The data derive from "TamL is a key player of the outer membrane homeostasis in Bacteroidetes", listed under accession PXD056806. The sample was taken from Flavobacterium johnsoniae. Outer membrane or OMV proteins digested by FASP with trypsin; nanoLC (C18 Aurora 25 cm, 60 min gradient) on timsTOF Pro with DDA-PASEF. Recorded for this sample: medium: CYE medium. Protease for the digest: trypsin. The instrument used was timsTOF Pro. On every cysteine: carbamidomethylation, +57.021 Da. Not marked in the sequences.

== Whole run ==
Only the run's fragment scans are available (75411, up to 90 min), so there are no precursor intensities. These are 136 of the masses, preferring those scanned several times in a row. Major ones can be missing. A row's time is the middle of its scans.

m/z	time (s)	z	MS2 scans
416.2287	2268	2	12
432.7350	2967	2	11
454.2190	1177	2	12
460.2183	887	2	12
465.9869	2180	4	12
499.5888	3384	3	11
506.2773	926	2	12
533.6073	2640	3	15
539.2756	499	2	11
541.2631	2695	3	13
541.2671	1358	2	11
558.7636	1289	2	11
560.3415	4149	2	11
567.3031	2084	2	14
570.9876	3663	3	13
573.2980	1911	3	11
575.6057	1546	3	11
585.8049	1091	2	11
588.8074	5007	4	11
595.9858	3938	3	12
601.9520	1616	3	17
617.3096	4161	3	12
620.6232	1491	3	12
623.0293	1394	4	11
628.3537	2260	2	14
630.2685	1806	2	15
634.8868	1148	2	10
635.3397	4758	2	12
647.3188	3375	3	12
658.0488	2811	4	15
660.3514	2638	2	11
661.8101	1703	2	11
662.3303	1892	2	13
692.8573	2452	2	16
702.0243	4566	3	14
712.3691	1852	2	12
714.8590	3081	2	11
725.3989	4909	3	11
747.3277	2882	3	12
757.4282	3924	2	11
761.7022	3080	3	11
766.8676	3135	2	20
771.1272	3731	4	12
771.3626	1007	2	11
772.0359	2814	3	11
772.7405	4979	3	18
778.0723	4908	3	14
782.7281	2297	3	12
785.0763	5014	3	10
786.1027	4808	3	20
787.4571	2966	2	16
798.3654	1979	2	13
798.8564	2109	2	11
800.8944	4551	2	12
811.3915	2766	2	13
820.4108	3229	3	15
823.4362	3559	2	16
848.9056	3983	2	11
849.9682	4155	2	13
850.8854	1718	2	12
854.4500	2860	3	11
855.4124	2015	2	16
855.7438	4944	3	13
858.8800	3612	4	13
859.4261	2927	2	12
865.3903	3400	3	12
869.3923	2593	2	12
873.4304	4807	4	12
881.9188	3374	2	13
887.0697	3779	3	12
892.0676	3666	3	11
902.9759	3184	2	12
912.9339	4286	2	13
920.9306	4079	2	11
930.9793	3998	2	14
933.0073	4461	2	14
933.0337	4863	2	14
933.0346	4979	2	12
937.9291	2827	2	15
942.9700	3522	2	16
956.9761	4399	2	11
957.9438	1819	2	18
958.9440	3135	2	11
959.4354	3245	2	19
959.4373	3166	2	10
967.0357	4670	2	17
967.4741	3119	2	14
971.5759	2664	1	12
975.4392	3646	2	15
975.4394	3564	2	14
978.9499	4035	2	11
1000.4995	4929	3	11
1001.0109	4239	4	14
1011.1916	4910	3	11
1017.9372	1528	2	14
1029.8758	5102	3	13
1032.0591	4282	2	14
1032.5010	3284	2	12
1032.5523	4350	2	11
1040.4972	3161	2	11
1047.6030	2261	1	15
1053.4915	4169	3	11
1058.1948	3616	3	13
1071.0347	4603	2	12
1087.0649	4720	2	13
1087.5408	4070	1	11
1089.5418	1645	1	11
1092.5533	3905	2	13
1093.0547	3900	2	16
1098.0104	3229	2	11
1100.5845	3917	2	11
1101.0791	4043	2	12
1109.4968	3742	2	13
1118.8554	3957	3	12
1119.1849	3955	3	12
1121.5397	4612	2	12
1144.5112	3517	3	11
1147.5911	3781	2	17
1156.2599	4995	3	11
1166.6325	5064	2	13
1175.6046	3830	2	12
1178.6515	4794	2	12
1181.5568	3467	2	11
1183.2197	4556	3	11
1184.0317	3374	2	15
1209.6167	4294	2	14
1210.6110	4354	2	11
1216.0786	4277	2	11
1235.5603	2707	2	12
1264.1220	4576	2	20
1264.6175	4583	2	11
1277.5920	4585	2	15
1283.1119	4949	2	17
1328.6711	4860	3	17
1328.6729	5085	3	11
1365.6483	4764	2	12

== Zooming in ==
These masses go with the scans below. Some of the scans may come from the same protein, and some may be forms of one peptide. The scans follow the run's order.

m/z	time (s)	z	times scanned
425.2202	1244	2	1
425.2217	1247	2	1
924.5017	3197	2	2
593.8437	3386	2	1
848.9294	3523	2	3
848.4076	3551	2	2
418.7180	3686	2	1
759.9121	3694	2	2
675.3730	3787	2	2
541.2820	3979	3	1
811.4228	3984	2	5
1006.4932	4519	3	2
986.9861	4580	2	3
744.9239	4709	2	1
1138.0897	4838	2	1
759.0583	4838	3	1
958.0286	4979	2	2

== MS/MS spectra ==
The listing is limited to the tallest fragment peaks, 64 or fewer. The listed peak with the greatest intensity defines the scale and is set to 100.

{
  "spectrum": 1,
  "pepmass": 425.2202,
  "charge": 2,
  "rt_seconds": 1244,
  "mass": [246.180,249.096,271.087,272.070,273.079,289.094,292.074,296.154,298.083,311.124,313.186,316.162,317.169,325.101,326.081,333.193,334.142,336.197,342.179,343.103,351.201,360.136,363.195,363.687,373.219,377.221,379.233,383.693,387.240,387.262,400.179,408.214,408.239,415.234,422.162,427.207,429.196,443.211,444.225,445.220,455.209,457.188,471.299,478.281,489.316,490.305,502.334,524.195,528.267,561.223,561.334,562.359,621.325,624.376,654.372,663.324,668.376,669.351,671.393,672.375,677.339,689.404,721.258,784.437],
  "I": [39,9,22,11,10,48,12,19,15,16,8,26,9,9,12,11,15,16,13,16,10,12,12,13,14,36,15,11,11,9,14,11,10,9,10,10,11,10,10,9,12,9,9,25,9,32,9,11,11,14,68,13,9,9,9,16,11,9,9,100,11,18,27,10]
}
Top hit: CQALMVK
Certainty: 0.99
Fragment ions: 246.180 y2+, 377.221 y3+, 490.305 y4+, 561.334 y5+, 689.404 y6+, 289.094 b2+, 360.136 b3+, 672.375 y6-NH3+, 271.087 b2-H2O+, 272.070 b2-NH3+, 343.103 b3-NH3+, 455.209 b4-H2O+, 313.186 internal-QAL, 415.234 internal-ALMV, 444.225 internal-QALM

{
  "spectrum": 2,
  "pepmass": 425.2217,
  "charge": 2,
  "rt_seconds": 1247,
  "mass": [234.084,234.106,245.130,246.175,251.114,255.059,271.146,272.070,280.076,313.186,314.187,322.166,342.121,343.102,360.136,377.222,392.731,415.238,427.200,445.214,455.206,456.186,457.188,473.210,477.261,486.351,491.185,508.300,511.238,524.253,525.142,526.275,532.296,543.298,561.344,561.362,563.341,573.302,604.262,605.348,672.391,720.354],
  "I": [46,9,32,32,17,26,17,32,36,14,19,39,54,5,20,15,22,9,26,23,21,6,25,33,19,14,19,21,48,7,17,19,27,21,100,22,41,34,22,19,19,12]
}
The same precursor as scan 1 and at about the same time. Recurring here: that scan's b3+, y3+ and y5+.
Top hit: CQALMVK
Certainty: 0.95
Fragment ions: 377.222 y3+, 561.344 y5+, 360.136 b3+, 473.210 b4+, 604.262 b5+, 272.070 b2-NH3+, 342.121 b3-H2O+, 343.102 b3-NH3+, 455.206 b4-H2O+, 456.186 b4-NH3+, 313.186 internal-QAL, 415.238 internal-ALMV

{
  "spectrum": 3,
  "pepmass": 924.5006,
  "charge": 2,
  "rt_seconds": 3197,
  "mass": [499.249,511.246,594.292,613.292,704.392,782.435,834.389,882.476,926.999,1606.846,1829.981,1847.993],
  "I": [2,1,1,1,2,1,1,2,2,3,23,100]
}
Top hit: QIAEGGPVTITHQDIIR
Certainty: 0.60
Fragment ions: 882.476 y7+, 1606.846 y15+, 499.249 b5+, 1847.993 precursor+

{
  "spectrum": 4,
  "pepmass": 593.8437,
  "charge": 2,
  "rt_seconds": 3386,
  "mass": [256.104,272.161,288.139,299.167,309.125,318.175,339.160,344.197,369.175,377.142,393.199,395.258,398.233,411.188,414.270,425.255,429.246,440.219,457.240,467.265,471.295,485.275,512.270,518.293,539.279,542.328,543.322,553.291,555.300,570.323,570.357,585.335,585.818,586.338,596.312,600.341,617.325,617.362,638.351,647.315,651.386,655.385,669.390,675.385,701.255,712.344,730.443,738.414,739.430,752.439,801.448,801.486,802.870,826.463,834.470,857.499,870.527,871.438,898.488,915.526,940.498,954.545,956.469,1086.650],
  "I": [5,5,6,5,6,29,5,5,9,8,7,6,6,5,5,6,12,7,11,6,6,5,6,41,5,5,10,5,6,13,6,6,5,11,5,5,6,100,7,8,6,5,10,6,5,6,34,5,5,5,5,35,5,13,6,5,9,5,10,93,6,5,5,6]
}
Top hit: TGINAIVSIGNK
Certainty: 0.99
Fragment ions: 318.175 y3+, 518.293 y5+, 617.362 y6+, 730.443 y7+, 801.486 y8+, 915.526 y9+, 543.322 y11++, 272.161 b3+, 457.240 b5+, 570.323 b6+, 669.390 b7+, 600.341 y6-NH3+, 898.488 y9-NH3+, 369.175 b4-NH3+, 440.219 b5-NH3+, 553.291 b6-NH3+, 651.386 b7-H2O+, 738.414 b8-H2O+, 429.246 a5+, 542.328 a6+, 585.335 precursor-NH3++

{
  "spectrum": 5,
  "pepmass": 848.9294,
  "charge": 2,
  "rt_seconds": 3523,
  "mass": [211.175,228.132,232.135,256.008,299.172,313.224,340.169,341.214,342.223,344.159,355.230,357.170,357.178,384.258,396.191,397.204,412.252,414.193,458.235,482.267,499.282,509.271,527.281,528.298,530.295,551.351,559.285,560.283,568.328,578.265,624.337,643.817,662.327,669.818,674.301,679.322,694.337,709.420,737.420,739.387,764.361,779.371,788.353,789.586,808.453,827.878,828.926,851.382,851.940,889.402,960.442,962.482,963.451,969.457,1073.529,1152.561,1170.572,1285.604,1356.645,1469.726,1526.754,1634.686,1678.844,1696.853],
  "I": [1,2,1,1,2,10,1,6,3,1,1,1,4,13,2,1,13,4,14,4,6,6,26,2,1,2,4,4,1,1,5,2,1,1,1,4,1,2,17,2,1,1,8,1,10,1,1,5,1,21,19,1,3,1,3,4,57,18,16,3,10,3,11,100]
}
Top hit: unidentified

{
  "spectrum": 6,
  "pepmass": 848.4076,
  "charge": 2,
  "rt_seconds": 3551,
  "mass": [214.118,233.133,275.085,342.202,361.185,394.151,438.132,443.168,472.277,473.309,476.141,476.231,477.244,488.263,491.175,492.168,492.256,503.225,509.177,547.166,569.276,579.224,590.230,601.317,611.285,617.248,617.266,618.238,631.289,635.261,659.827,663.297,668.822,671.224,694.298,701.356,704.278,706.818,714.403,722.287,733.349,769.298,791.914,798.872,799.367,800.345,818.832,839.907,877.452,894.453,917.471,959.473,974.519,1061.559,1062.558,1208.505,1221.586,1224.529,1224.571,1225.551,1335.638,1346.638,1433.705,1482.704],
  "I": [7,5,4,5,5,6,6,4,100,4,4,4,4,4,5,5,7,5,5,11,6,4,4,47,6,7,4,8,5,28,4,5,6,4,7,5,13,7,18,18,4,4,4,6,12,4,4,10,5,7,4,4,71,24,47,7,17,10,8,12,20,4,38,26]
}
Top hit: VNFNCSPYLEPEVK
Certainty: 0.99
Fragment ions: 472.277 y4+, 601.317 y5+, 714.403 y6+, 877.452 y7+, 974.519 y8+, 1061.559 y9+, 1221.586 y10+, 611.285 y10++, 1335.638 y11+, 1482.704 y12+, 798.872 y13++, 214.118 b2+, 361.185 b3+, 635.261 b5+, 722.287 b6+, 1224.529 b10+, 733.349 y12-NH3++, 617.248 b5-H2O+, 618.238 b5-NH3+, 704.278 b6-H2O+, 694.298 a6+, 839.907 precursor-NH3++

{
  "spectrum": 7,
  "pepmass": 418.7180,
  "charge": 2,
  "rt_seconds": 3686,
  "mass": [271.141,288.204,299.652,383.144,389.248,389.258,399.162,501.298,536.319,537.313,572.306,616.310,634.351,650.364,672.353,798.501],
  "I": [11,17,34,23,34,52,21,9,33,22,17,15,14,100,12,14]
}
Top hit: ADNKFNK
Certainty: 0.55
Fragment ions: 536.319 y4+, 650.364 y5+

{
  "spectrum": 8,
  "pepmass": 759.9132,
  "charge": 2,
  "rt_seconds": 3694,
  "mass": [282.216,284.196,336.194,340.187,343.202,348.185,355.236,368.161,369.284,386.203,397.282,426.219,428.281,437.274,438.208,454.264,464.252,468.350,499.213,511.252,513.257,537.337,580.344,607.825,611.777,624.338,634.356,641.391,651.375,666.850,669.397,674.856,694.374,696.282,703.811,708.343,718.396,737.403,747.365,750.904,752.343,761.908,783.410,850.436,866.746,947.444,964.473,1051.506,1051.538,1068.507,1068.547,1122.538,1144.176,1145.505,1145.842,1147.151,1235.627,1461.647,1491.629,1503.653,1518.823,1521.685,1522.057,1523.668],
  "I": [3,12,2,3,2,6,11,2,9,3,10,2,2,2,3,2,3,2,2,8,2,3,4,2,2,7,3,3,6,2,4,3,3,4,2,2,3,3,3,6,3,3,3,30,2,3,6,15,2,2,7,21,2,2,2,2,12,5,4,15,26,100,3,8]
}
Top hit: IGLLASNPELYSNK
Certainty: 0.99
Fragment ions: 348.185 y3+, 511.252 y4+, 624.338 y5+, 850.436 y7+, 964.473 y8+, 1051.506 y9+, 1122.538 y10+, 1235.627 y11+, 674.856 y12++, 284.196 b3+, 397.282 b4+, 669.397 b7+, 947.444 y8-NH3+, 694.374 y13-H2O++, 537.337 b6-H2O+, 651.375 b7-H2O+, 369.284 a4+, 750.904 precursor-H2O++, 1518.823 precursor+, 340.187 internal-PEL, 355.236 internal-GLLA, 386.203 internal-LASN

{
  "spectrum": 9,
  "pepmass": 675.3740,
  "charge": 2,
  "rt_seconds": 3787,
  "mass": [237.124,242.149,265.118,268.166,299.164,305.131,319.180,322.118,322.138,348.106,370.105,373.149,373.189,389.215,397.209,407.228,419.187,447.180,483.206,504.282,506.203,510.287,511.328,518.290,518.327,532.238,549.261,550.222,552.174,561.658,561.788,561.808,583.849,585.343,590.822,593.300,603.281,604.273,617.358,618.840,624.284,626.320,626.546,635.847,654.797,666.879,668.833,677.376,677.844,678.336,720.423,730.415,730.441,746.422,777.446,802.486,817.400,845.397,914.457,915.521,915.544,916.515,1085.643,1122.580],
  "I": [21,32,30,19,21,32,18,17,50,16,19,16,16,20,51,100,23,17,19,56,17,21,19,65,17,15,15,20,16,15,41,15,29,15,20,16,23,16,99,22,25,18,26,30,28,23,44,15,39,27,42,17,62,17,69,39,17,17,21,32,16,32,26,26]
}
Compared with scan 4, the neutral mass is about 163.06 Da heavier. Recurring here: that scan's y5+, y6+, y7+ and y9+.
Top hit: YTGINAIVSIGNK
Certainty: 0.99
Fragment ions: 518.290 y5+, 617.358 y6+, 730.441 y7+, 915.521 y9+, 265.118 b2+, 322.138 b3+, 549.261 b5+, 532.238 b5-NH3+, 237.124 a2+

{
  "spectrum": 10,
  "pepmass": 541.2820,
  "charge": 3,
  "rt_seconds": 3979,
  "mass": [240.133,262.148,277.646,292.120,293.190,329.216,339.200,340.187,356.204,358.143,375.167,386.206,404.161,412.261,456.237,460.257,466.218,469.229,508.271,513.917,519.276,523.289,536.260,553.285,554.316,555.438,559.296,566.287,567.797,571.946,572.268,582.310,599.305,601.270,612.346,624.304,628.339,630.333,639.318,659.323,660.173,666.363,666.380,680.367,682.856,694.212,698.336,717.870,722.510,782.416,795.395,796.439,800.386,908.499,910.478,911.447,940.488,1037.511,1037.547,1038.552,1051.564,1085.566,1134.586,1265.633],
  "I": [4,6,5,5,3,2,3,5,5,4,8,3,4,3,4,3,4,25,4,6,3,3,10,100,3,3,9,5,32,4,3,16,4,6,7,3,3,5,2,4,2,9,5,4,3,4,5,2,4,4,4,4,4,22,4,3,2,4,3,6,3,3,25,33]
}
Top hit: GISVMPEIEIPGHSR
Certainty: 0.99
Fragment ions: 262.148 y2+, 456.237 y4+, 553.285 y5+, 666.363 y6+, 908.499 y8+, 1037.547 y9+, 519.276 y9++, 1134.586 y10+, 567.797 y10++, 1265.633 y11+, 682.856 y12++, 536.260 y5-NH3+, 559.296 y10-NH3++, 624.304 y11-H2O++, 717.870 y13-NH3++, 240.133 b3-H2O+, 339.200 b4-H2O+, 1051.564 b10-H2O+, 340.187 internal-PEI, 358.143 internal-MPE, 469.229 internal-PEIE, 582.310 internal-PEIEI

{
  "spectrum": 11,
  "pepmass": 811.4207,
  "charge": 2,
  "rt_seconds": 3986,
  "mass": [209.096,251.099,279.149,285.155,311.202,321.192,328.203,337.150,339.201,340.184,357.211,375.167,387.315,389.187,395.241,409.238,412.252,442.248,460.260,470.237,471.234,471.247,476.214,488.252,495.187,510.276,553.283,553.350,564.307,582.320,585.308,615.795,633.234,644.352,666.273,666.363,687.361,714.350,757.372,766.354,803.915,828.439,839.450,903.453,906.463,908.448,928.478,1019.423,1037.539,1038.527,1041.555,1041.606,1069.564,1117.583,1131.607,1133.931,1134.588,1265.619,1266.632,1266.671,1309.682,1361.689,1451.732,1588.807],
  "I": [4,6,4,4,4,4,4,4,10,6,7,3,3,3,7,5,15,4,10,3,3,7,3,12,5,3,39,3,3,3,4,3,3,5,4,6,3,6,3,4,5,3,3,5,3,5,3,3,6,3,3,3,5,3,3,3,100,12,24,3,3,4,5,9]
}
The same neutral mass as scan 10, at another charge and at about the same time. The peaks in common include scan 10's y5+, y6+, y9+, y10+ and y11+.
Top hit: GISVMPEIEIPGHSR
Certainty: 0.99
Fragment ions: 553.283 y5+, 666.363 y6+, 1037.539 y9+, 1134.588 y10+, 1265.619 y11+, 1451.732 y13+, 357.211 b4+, 488.252 b5+, 585.308 b6+, 714.350 b7+, 1069.564 b10+, 510.276 y9-H2O++, 1117.583 y10-NH3+, 339.201 b4-H2O+, 470.237 b5-H2O+, 460.260 a5+, 340.184 internal-PEI

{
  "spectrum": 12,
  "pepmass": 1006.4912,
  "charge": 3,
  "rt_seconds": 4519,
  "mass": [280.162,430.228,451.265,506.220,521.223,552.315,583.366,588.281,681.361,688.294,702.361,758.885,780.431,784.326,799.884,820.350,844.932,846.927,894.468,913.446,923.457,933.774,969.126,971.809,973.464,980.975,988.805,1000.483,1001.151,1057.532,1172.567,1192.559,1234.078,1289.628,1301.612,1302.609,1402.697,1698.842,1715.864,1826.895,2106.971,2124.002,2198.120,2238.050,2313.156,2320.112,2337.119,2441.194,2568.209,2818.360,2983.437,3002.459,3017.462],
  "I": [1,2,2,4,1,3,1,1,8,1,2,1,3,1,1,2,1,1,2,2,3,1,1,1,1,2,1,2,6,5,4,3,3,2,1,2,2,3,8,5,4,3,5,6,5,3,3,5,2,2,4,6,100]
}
Top hit: VTSSMAENPKFPISNLEDYNVETYLR
Certainty: 0.99
Fragment ions: 451.265 y3+, 552.315 y4+, 681.361 y5+, 780.431 y6+, 894.468 y7+, 1057.532 y8+, 1172.567 y9+, 1301.612 y10+, 913.446 y15++, 2198.120 y18+, 2441.194 y20+, 973.464 y25+++, 506.220 b5+, 820.350 b8+, 1192.559 b11+, 1289.628 b12+, 1402.697 b13+, 923.457 b17++, 980.975 b18++, 2124.002 b19+, 2238.050 b20+, 2337.119 b21+, 799.884 y13-NH3++, 688.294 b7-H2O+, 588.281 b11-NH3++, 1698.842 b16-H2O+, 2106.971 b19-NH3+, 2320.112 b21-NH3+, 1000.483 precursor-H2O+++, 3017.462 precursor+, 521.223 internal-LEDY, 583.366 internal-PKFPI, 1302.609 y10+ isotope

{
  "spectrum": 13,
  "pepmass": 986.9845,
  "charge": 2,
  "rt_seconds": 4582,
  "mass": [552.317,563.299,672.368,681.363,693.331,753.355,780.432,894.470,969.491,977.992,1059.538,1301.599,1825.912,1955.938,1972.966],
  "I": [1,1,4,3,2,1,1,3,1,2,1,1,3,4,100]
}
Relative to scan 12, the neutral mass is about 1044.50 Da lighter. Shared peaks include that scan's y4+, y5+, y6+, y7+ and y10+.
Top hit: FPISNLEDYNVETYLR
Certainty: 0.90
Fragment ions: 552.317 y4+, 681.363 y5+, 780.432 y6+, 894.470 y7+, 1301.599 y10+, 1825.912 y15+, 672.368 b6+, 977.992 precursor-H2O++, 1972.966 precursor+

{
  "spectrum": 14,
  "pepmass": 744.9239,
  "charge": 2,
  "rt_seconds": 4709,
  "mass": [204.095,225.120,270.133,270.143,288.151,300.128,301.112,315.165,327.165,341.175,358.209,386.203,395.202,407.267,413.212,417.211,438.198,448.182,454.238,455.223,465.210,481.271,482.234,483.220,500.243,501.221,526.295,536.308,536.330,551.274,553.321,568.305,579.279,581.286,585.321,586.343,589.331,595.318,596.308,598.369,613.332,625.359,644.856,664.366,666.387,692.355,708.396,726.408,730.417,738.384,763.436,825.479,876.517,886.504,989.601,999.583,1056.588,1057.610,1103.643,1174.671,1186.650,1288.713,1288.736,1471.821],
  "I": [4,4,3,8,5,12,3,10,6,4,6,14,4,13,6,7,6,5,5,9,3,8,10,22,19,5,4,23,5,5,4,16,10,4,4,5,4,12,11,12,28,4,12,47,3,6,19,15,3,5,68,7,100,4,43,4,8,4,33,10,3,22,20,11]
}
Top hit: SLNANILVQEFIK
Certainty: 0.99
Fragment ions: 407.267 y3+, 536.308 y4+, 664.366 y5+, 763.436 y6+, 876.517 y7+, 989.601 y8+, 1103.643 y9+, 1174.671 y10+, 1288.736 y11+, 644.856 y11++, 315.165 b3+, 386.203 b4+, 500.243 b5+, 613.332 b6+, 726.408 b7+, 825.479 b8+, 482.234 b5-H2O+, 483.220 b5-NH3+, 595.318 b6-H2O+, 596.308 b6-NH3+, 708.396 b7-H2O+, 358.209 a4+, 300.128 internal-NAN, 413.212 internal-LNAN

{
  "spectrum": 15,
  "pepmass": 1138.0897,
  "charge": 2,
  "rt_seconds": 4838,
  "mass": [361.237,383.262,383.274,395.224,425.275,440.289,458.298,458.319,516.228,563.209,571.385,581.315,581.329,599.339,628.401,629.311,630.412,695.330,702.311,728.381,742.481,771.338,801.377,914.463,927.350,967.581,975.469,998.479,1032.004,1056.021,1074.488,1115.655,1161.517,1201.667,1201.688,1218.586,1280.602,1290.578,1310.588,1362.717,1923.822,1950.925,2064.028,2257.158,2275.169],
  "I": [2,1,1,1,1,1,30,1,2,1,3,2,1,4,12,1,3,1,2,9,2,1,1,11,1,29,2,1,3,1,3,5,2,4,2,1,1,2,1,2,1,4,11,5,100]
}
Top hit: VILGSEEWCSFPELGIPTIK
Certainty: 0.99
Fragment ions: 361.237 y3+, 458.298 y4+, 571.385 y5+, 628.401 y6+, 967.581 y9+, 1201.688 y11+, 975.469 y17++, 1032.004 y18++, 383.262 b4+, 599.339 b6+, 728.381 b7+, 914.463 b8+, 1074.488 b9+, 1161.517 b10+, 440.289 y4-H2O+, 581.329 b6-H2O+, 1290.578 b11-H2O+, 2275.169 precursor+, 425.275 internal-IPTI

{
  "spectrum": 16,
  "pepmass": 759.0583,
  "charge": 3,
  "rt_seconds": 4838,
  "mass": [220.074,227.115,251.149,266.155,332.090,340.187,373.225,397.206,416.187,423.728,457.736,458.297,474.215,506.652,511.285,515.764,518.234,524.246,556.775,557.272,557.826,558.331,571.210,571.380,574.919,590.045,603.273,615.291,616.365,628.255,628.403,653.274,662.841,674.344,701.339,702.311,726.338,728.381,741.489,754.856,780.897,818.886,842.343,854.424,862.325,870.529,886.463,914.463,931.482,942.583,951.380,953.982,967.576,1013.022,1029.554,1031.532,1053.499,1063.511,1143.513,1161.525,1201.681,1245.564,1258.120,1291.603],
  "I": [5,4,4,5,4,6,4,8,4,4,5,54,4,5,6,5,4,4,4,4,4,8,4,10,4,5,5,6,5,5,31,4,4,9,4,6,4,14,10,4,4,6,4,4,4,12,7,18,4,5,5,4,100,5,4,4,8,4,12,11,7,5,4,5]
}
The same neutral mass as scan 15, in a different charge state and at about the same time. The peaks in common include that scan's b7+, b8+, b10+, y4+, y5+, y6+, y9+ and y11+.
Top hit: VILGSEEWCSFPELGIPTIK
Certainty: 0.99
Fragment ions: 458.297 y4+, 571.380 y5+, 628.403 y6+, 741.489 y7+, 870.529 y8+, 967.576 y9+, 557.826 y10++, 1201.681 y11+, 728.381 b7+, 914.463 b8+, 1161.525 b10+, 1143.513 b10-H2O+, 886.463 a8+, 340.187 internal-PEL, 397.206 internal-PELG

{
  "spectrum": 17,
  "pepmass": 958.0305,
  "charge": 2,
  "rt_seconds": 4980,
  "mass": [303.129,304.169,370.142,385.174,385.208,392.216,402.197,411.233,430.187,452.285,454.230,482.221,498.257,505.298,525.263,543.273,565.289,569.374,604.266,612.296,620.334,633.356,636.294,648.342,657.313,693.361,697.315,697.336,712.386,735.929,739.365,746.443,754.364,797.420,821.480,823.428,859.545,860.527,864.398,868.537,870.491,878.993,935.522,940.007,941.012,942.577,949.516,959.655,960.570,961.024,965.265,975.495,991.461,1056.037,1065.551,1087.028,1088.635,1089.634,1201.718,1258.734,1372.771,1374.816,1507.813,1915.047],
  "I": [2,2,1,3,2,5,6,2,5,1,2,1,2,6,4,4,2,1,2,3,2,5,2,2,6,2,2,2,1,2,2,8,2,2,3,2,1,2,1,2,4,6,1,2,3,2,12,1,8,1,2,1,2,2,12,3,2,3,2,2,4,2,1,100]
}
Top hit: SAN[+0.9840]GVLNGLQTLLQISSAK
Certainty: 0.98
Fragment ions: 392.216 y4+, 505.298 y5+, 633.356 y6+, 746.443 y7+, 960.570 y9+, 1088.635 y10+, 1201.718 y11+, 1258.734 y12+, 1372.771 y13+, 821.480 y16++, 878.993 y17++, 430.187 b5+, 543.273 b6+, 657.313 b7+, 942.577 y9-H2O+, 870.491 y17-NH3++, 525.263 b6-H2O+, 697.315 b8-NH3+, 402.197 a5+, 949.516 precursor-NH3++, 1915.047 precursor+, 385.208 internal-N[+0.9840]GVL

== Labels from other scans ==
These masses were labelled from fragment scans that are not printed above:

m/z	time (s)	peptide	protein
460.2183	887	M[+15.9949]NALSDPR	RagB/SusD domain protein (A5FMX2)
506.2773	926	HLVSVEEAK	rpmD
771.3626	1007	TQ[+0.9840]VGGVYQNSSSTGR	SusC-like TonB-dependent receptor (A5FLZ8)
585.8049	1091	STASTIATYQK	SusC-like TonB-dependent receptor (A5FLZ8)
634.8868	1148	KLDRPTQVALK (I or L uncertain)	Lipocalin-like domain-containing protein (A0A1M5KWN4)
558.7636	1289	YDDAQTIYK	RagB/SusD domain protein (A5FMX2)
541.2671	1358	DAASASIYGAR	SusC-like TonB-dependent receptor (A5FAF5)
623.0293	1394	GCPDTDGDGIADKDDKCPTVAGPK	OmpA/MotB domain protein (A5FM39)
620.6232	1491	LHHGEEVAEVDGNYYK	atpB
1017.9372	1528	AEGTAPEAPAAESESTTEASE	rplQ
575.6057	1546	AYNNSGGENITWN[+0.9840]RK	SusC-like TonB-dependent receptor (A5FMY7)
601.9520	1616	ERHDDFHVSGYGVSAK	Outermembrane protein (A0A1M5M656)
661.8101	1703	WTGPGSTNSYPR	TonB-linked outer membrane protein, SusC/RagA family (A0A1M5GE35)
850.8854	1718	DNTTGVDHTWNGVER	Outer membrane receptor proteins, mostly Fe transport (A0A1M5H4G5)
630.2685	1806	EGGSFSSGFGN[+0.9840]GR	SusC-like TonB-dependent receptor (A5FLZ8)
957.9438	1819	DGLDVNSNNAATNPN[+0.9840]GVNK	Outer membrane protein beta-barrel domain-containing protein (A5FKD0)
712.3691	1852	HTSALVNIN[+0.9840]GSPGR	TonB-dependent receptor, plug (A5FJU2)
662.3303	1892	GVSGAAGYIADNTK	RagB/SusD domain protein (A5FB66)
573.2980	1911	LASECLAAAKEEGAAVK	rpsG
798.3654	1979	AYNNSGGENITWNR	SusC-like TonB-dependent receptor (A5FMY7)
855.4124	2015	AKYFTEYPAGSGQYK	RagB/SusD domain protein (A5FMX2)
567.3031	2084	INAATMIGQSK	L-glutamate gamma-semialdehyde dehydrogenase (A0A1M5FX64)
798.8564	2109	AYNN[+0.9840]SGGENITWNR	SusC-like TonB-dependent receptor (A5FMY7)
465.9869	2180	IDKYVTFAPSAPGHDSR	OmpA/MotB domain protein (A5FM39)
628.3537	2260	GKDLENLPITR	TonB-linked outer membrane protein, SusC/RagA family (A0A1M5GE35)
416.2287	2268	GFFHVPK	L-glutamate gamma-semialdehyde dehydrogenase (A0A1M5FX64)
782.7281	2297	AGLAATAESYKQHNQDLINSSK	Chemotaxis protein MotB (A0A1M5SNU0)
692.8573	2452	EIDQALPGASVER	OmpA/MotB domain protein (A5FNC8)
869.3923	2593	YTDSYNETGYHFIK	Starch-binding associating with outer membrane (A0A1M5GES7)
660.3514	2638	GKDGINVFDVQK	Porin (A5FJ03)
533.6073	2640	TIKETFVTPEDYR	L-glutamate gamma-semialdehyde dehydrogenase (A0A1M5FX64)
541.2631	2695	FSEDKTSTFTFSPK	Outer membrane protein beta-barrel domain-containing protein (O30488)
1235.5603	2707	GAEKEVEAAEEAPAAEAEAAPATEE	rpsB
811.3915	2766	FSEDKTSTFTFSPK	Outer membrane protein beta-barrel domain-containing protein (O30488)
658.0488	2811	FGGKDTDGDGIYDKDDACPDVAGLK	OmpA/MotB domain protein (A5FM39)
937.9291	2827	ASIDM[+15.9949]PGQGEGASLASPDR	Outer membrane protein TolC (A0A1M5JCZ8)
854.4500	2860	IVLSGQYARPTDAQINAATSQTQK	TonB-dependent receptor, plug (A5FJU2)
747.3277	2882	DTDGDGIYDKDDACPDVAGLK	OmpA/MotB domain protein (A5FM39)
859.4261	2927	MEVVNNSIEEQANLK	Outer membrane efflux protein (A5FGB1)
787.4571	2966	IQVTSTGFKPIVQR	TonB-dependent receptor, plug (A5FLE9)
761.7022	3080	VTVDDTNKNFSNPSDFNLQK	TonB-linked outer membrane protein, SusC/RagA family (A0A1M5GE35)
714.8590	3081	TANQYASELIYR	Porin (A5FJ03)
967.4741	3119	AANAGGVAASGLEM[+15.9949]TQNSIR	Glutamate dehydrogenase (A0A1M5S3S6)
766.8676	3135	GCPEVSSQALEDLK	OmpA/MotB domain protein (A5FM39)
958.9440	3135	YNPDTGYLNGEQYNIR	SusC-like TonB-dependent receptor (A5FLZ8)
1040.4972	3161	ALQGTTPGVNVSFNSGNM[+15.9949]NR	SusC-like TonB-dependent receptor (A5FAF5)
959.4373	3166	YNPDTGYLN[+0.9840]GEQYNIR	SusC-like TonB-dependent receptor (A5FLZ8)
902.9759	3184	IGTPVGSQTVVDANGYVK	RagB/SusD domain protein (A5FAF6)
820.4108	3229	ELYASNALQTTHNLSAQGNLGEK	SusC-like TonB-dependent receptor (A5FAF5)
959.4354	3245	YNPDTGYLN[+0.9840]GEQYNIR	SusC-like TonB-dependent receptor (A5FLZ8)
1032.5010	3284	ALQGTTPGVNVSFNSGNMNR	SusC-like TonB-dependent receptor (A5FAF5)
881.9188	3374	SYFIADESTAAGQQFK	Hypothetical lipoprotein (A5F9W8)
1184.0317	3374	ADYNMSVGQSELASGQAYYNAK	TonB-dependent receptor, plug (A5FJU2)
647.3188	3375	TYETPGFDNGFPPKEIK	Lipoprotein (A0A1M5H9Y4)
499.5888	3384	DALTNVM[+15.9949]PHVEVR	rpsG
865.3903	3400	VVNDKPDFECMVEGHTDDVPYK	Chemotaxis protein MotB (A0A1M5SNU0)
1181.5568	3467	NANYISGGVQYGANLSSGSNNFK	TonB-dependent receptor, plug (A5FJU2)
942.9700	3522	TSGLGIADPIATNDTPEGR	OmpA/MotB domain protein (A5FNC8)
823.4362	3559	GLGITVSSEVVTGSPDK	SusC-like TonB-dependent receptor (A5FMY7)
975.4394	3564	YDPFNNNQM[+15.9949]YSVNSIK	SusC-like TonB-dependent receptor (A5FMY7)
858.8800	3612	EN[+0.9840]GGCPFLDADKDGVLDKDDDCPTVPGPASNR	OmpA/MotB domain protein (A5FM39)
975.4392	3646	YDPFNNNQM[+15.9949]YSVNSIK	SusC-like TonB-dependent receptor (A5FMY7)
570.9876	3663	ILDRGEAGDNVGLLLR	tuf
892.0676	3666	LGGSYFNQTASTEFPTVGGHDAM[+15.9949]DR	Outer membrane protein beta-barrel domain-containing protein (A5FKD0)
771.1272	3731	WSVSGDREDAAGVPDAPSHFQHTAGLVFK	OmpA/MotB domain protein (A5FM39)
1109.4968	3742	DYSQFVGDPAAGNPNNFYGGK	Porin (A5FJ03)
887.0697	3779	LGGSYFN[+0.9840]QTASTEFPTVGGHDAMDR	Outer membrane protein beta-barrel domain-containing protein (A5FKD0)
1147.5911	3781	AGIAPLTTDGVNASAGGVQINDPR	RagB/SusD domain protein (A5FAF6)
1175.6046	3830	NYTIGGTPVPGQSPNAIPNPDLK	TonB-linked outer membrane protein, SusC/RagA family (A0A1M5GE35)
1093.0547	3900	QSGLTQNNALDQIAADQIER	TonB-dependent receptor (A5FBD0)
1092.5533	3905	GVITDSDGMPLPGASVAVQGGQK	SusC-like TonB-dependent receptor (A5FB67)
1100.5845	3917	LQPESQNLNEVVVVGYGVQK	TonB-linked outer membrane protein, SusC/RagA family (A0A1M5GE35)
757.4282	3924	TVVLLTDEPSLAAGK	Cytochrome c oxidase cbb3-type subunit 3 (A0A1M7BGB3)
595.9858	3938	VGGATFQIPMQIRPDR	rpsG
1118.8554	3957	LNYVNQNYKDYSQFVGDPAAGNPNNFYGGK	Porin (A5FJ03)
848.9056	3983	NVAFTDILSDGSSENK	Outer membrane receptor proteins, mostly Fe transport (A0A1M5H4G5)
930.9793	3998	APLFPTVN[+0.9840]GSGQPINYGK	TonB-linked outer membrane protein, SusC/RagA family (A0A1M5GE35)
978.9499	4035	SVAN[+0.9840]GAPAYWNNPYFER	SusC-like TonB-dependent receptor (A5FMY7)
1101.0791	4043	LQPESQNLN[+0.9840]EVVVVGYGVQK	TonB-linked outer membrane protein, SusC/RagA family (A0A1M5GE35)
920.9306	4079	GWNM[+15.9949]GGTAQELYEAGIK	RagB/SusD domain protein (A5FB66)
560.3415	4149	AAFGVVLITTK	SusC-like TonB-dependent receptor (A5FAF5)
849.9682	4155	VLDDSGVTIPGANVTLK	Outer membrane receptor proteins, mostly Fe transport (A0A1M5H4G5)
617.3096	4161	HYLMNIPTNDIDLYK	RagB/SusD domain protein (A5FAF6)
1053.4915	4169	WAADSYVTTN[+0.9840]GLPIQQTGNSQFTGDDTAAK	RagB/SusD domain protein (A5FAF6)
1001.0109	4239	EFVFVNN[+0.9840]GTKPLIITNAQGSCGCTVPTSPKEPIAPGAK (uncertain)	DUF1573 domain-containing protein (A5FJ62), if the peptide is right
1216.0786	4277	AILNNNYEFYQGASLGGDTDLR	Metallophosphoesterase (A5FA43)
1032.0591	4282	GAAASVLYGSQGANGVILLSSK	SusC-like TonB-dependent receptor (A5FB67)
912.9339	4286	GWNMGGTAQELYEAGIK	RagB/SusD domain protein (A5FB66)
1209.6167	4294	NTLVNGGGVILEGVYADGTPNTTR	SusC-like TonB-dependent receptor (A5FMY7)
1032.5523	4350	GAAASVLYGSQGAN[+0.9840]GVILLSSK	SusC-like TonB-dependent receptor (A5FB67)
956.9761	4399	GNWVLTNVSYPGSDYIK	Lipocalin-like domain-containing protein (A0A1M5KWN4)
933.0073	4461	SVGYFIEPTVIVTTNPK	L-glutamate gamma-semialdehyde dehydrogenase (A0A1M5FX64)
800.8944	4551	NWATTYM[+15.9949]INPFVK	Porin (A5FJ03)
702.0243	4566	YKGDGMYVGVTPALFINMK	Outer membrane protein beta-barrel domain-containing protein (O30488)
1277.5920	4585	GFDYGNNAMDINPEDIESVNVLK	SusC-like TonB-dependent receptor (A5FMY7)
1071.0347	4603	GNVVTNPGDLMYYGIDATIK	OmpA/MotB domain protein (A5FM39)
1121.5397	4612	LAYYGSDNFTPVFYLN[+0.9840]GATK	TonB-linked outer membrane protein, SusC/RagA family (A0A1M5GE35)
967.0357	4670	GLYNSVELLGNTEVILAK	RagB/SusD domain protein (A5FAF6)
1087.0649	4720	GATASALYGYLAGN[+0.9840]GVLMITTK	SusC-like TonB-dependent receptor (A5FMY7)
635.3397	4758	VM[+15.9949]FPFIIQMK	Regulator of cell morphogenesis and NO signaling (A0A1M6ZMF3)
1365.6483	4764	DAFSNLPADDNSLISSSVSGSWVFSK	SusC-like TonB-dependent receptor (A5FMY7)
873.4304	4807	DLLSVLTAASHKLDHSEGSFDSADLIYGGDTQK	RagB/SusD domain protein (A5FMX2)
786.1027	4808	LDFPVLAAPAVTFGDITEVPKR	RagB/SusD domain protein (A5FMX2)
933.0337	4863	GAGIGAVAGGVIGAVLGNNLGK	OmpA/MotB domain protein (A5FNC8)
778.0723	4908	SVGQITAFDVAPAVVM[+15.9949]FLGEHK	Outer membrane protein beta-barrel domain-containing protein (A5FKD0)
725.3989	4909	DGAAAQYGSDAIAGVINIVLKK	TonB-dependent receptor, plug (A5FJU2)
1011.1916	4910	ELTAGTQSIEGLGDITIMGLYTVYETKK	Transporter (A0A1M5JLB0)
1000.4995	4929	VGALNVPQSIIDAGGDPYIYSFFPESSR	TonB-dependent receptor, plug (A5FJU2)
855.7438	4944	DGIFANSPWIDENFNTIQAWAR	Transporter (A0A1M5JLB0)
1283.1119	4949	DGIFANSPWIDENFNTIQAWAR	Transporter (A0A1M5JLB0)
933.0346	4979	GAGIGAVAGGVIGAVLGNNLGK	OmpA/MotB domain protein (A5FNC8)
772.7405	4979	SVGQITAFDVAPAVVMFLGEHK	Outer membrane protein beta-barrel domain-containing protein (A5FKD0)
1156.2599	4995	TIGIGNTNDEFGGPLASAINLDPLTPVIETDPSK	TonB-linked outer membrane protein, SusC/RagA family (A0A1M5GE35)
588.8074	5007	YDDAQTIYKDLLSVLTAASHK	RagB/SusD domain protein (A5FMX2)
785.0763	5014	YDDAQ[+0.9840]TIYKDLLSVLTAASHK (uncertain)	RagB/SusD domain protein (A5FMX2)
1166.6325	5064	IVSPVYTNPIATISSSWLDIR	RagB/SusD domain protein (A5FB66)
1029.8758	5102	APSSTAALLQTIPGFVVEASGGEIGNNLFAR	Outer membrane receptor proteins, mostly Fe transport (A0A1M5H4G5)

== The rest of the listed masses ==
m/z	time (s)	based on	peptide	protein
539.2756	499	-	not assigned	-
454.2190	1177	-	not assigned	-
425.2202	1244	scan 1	CQALMVK	beta-N-acetylhexosaminidase (A5FAG5)
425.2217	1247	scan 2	CQALMVK	beta-N-acetylhexosaminidase (A5FAG5)
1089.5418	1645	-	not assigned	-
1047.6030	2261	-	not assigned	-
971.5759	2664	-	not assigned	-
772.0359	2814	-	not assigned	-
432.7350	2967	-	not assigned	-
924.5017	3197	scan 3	QIAEGGPVTITHQDIIR (uncertain)	Polysaccharide biosynthesis protein CapD (A5FN62), if the peptide is right
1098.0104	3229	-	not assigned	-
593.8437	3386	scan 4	TGINAIVSIGNK	beta-N-acetylhexosaminidase (A5FAG5)
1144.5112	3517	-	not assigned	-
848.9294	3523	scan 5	not assigned	-
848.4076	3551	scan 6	VNFNCSPYLEPEVK	beta-N-acetylhexosaminidase (A5FAG5)
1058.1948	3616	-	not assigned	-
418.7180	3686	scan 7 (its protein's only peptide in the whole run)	ADNKFNK (uncertain)	spa of Staphylococcus aureus, a contaminant, if the peptide is right (rests on one peptide)
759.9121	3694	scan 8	IGLLASNPELYSNK	Probable alpha-L-glutamate ligase (A0A1M5PDZ4)
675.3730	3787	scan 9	YTGINAIVSIGNK	beta-N-acetylhexosaminidase (A5FAG5)
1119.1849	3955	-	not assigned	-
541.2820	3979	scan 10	GISVMPEIEIPGHSR	beta-N-acetylhexosaminidase (A5FAG5)
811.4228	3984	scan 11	GISVMPEIEIPGHSR	beta-N-acetylhexosaminidase (A5FAG5)
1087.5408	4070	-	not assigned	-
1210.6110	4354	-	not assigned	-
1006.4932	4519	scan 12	VTSSMAENPKFPISNLEDYNVETYLR	beta-N-acetylhexosaminidase (A5FAG5)
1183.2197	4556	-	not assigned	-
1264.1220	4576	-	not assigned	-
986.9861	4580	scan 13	FPISNLEDYNVETYLR	beta-N-acetylhexosaminidase (A5FAG5)
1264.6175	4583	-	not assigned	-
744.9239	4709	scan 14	SLNANILVQEFIK	Probable alpha-L-glutamate ligase (A0A1M5PDZ4)
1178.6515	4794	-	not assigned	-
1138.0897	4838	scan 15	VILGSEEWCSFPELGIPTIK	Probable alpha-L-glutamate ligase (A0A1M5PDZ4)
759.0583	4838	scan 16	VILGSEEWCSFPELGIPTIK	Probable alpha-L-glutamate ligase (A0A1M5PDZ4)
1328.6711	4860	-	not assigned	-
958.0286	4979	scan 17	SAN[+0.9840]GVLNGLQTLLQISSAK	beta-N-acetylhexosaminidase (A5FAG5)
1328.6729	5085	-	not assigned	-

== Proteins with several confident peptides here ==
- Scans 1, 2, 4, 6, 9, 10, 11, 12, 13 and 17: 8 peptides of beta-N-acetylhexosaminidase (Fjoh_4808, A5FAG5). These scans cover residues 67-79, 115-133, 249-263, 336-342 and 699-738 of its 834 residues.
- Scans 8, 14, 15 and 16: 3 peptides of Probable alpha-L-glutamate ligase (SAMN05444388_105330, A0A1M5PDZ4). These scans cover residues 6-25, 165-178 and 332-344 of its 455 residues.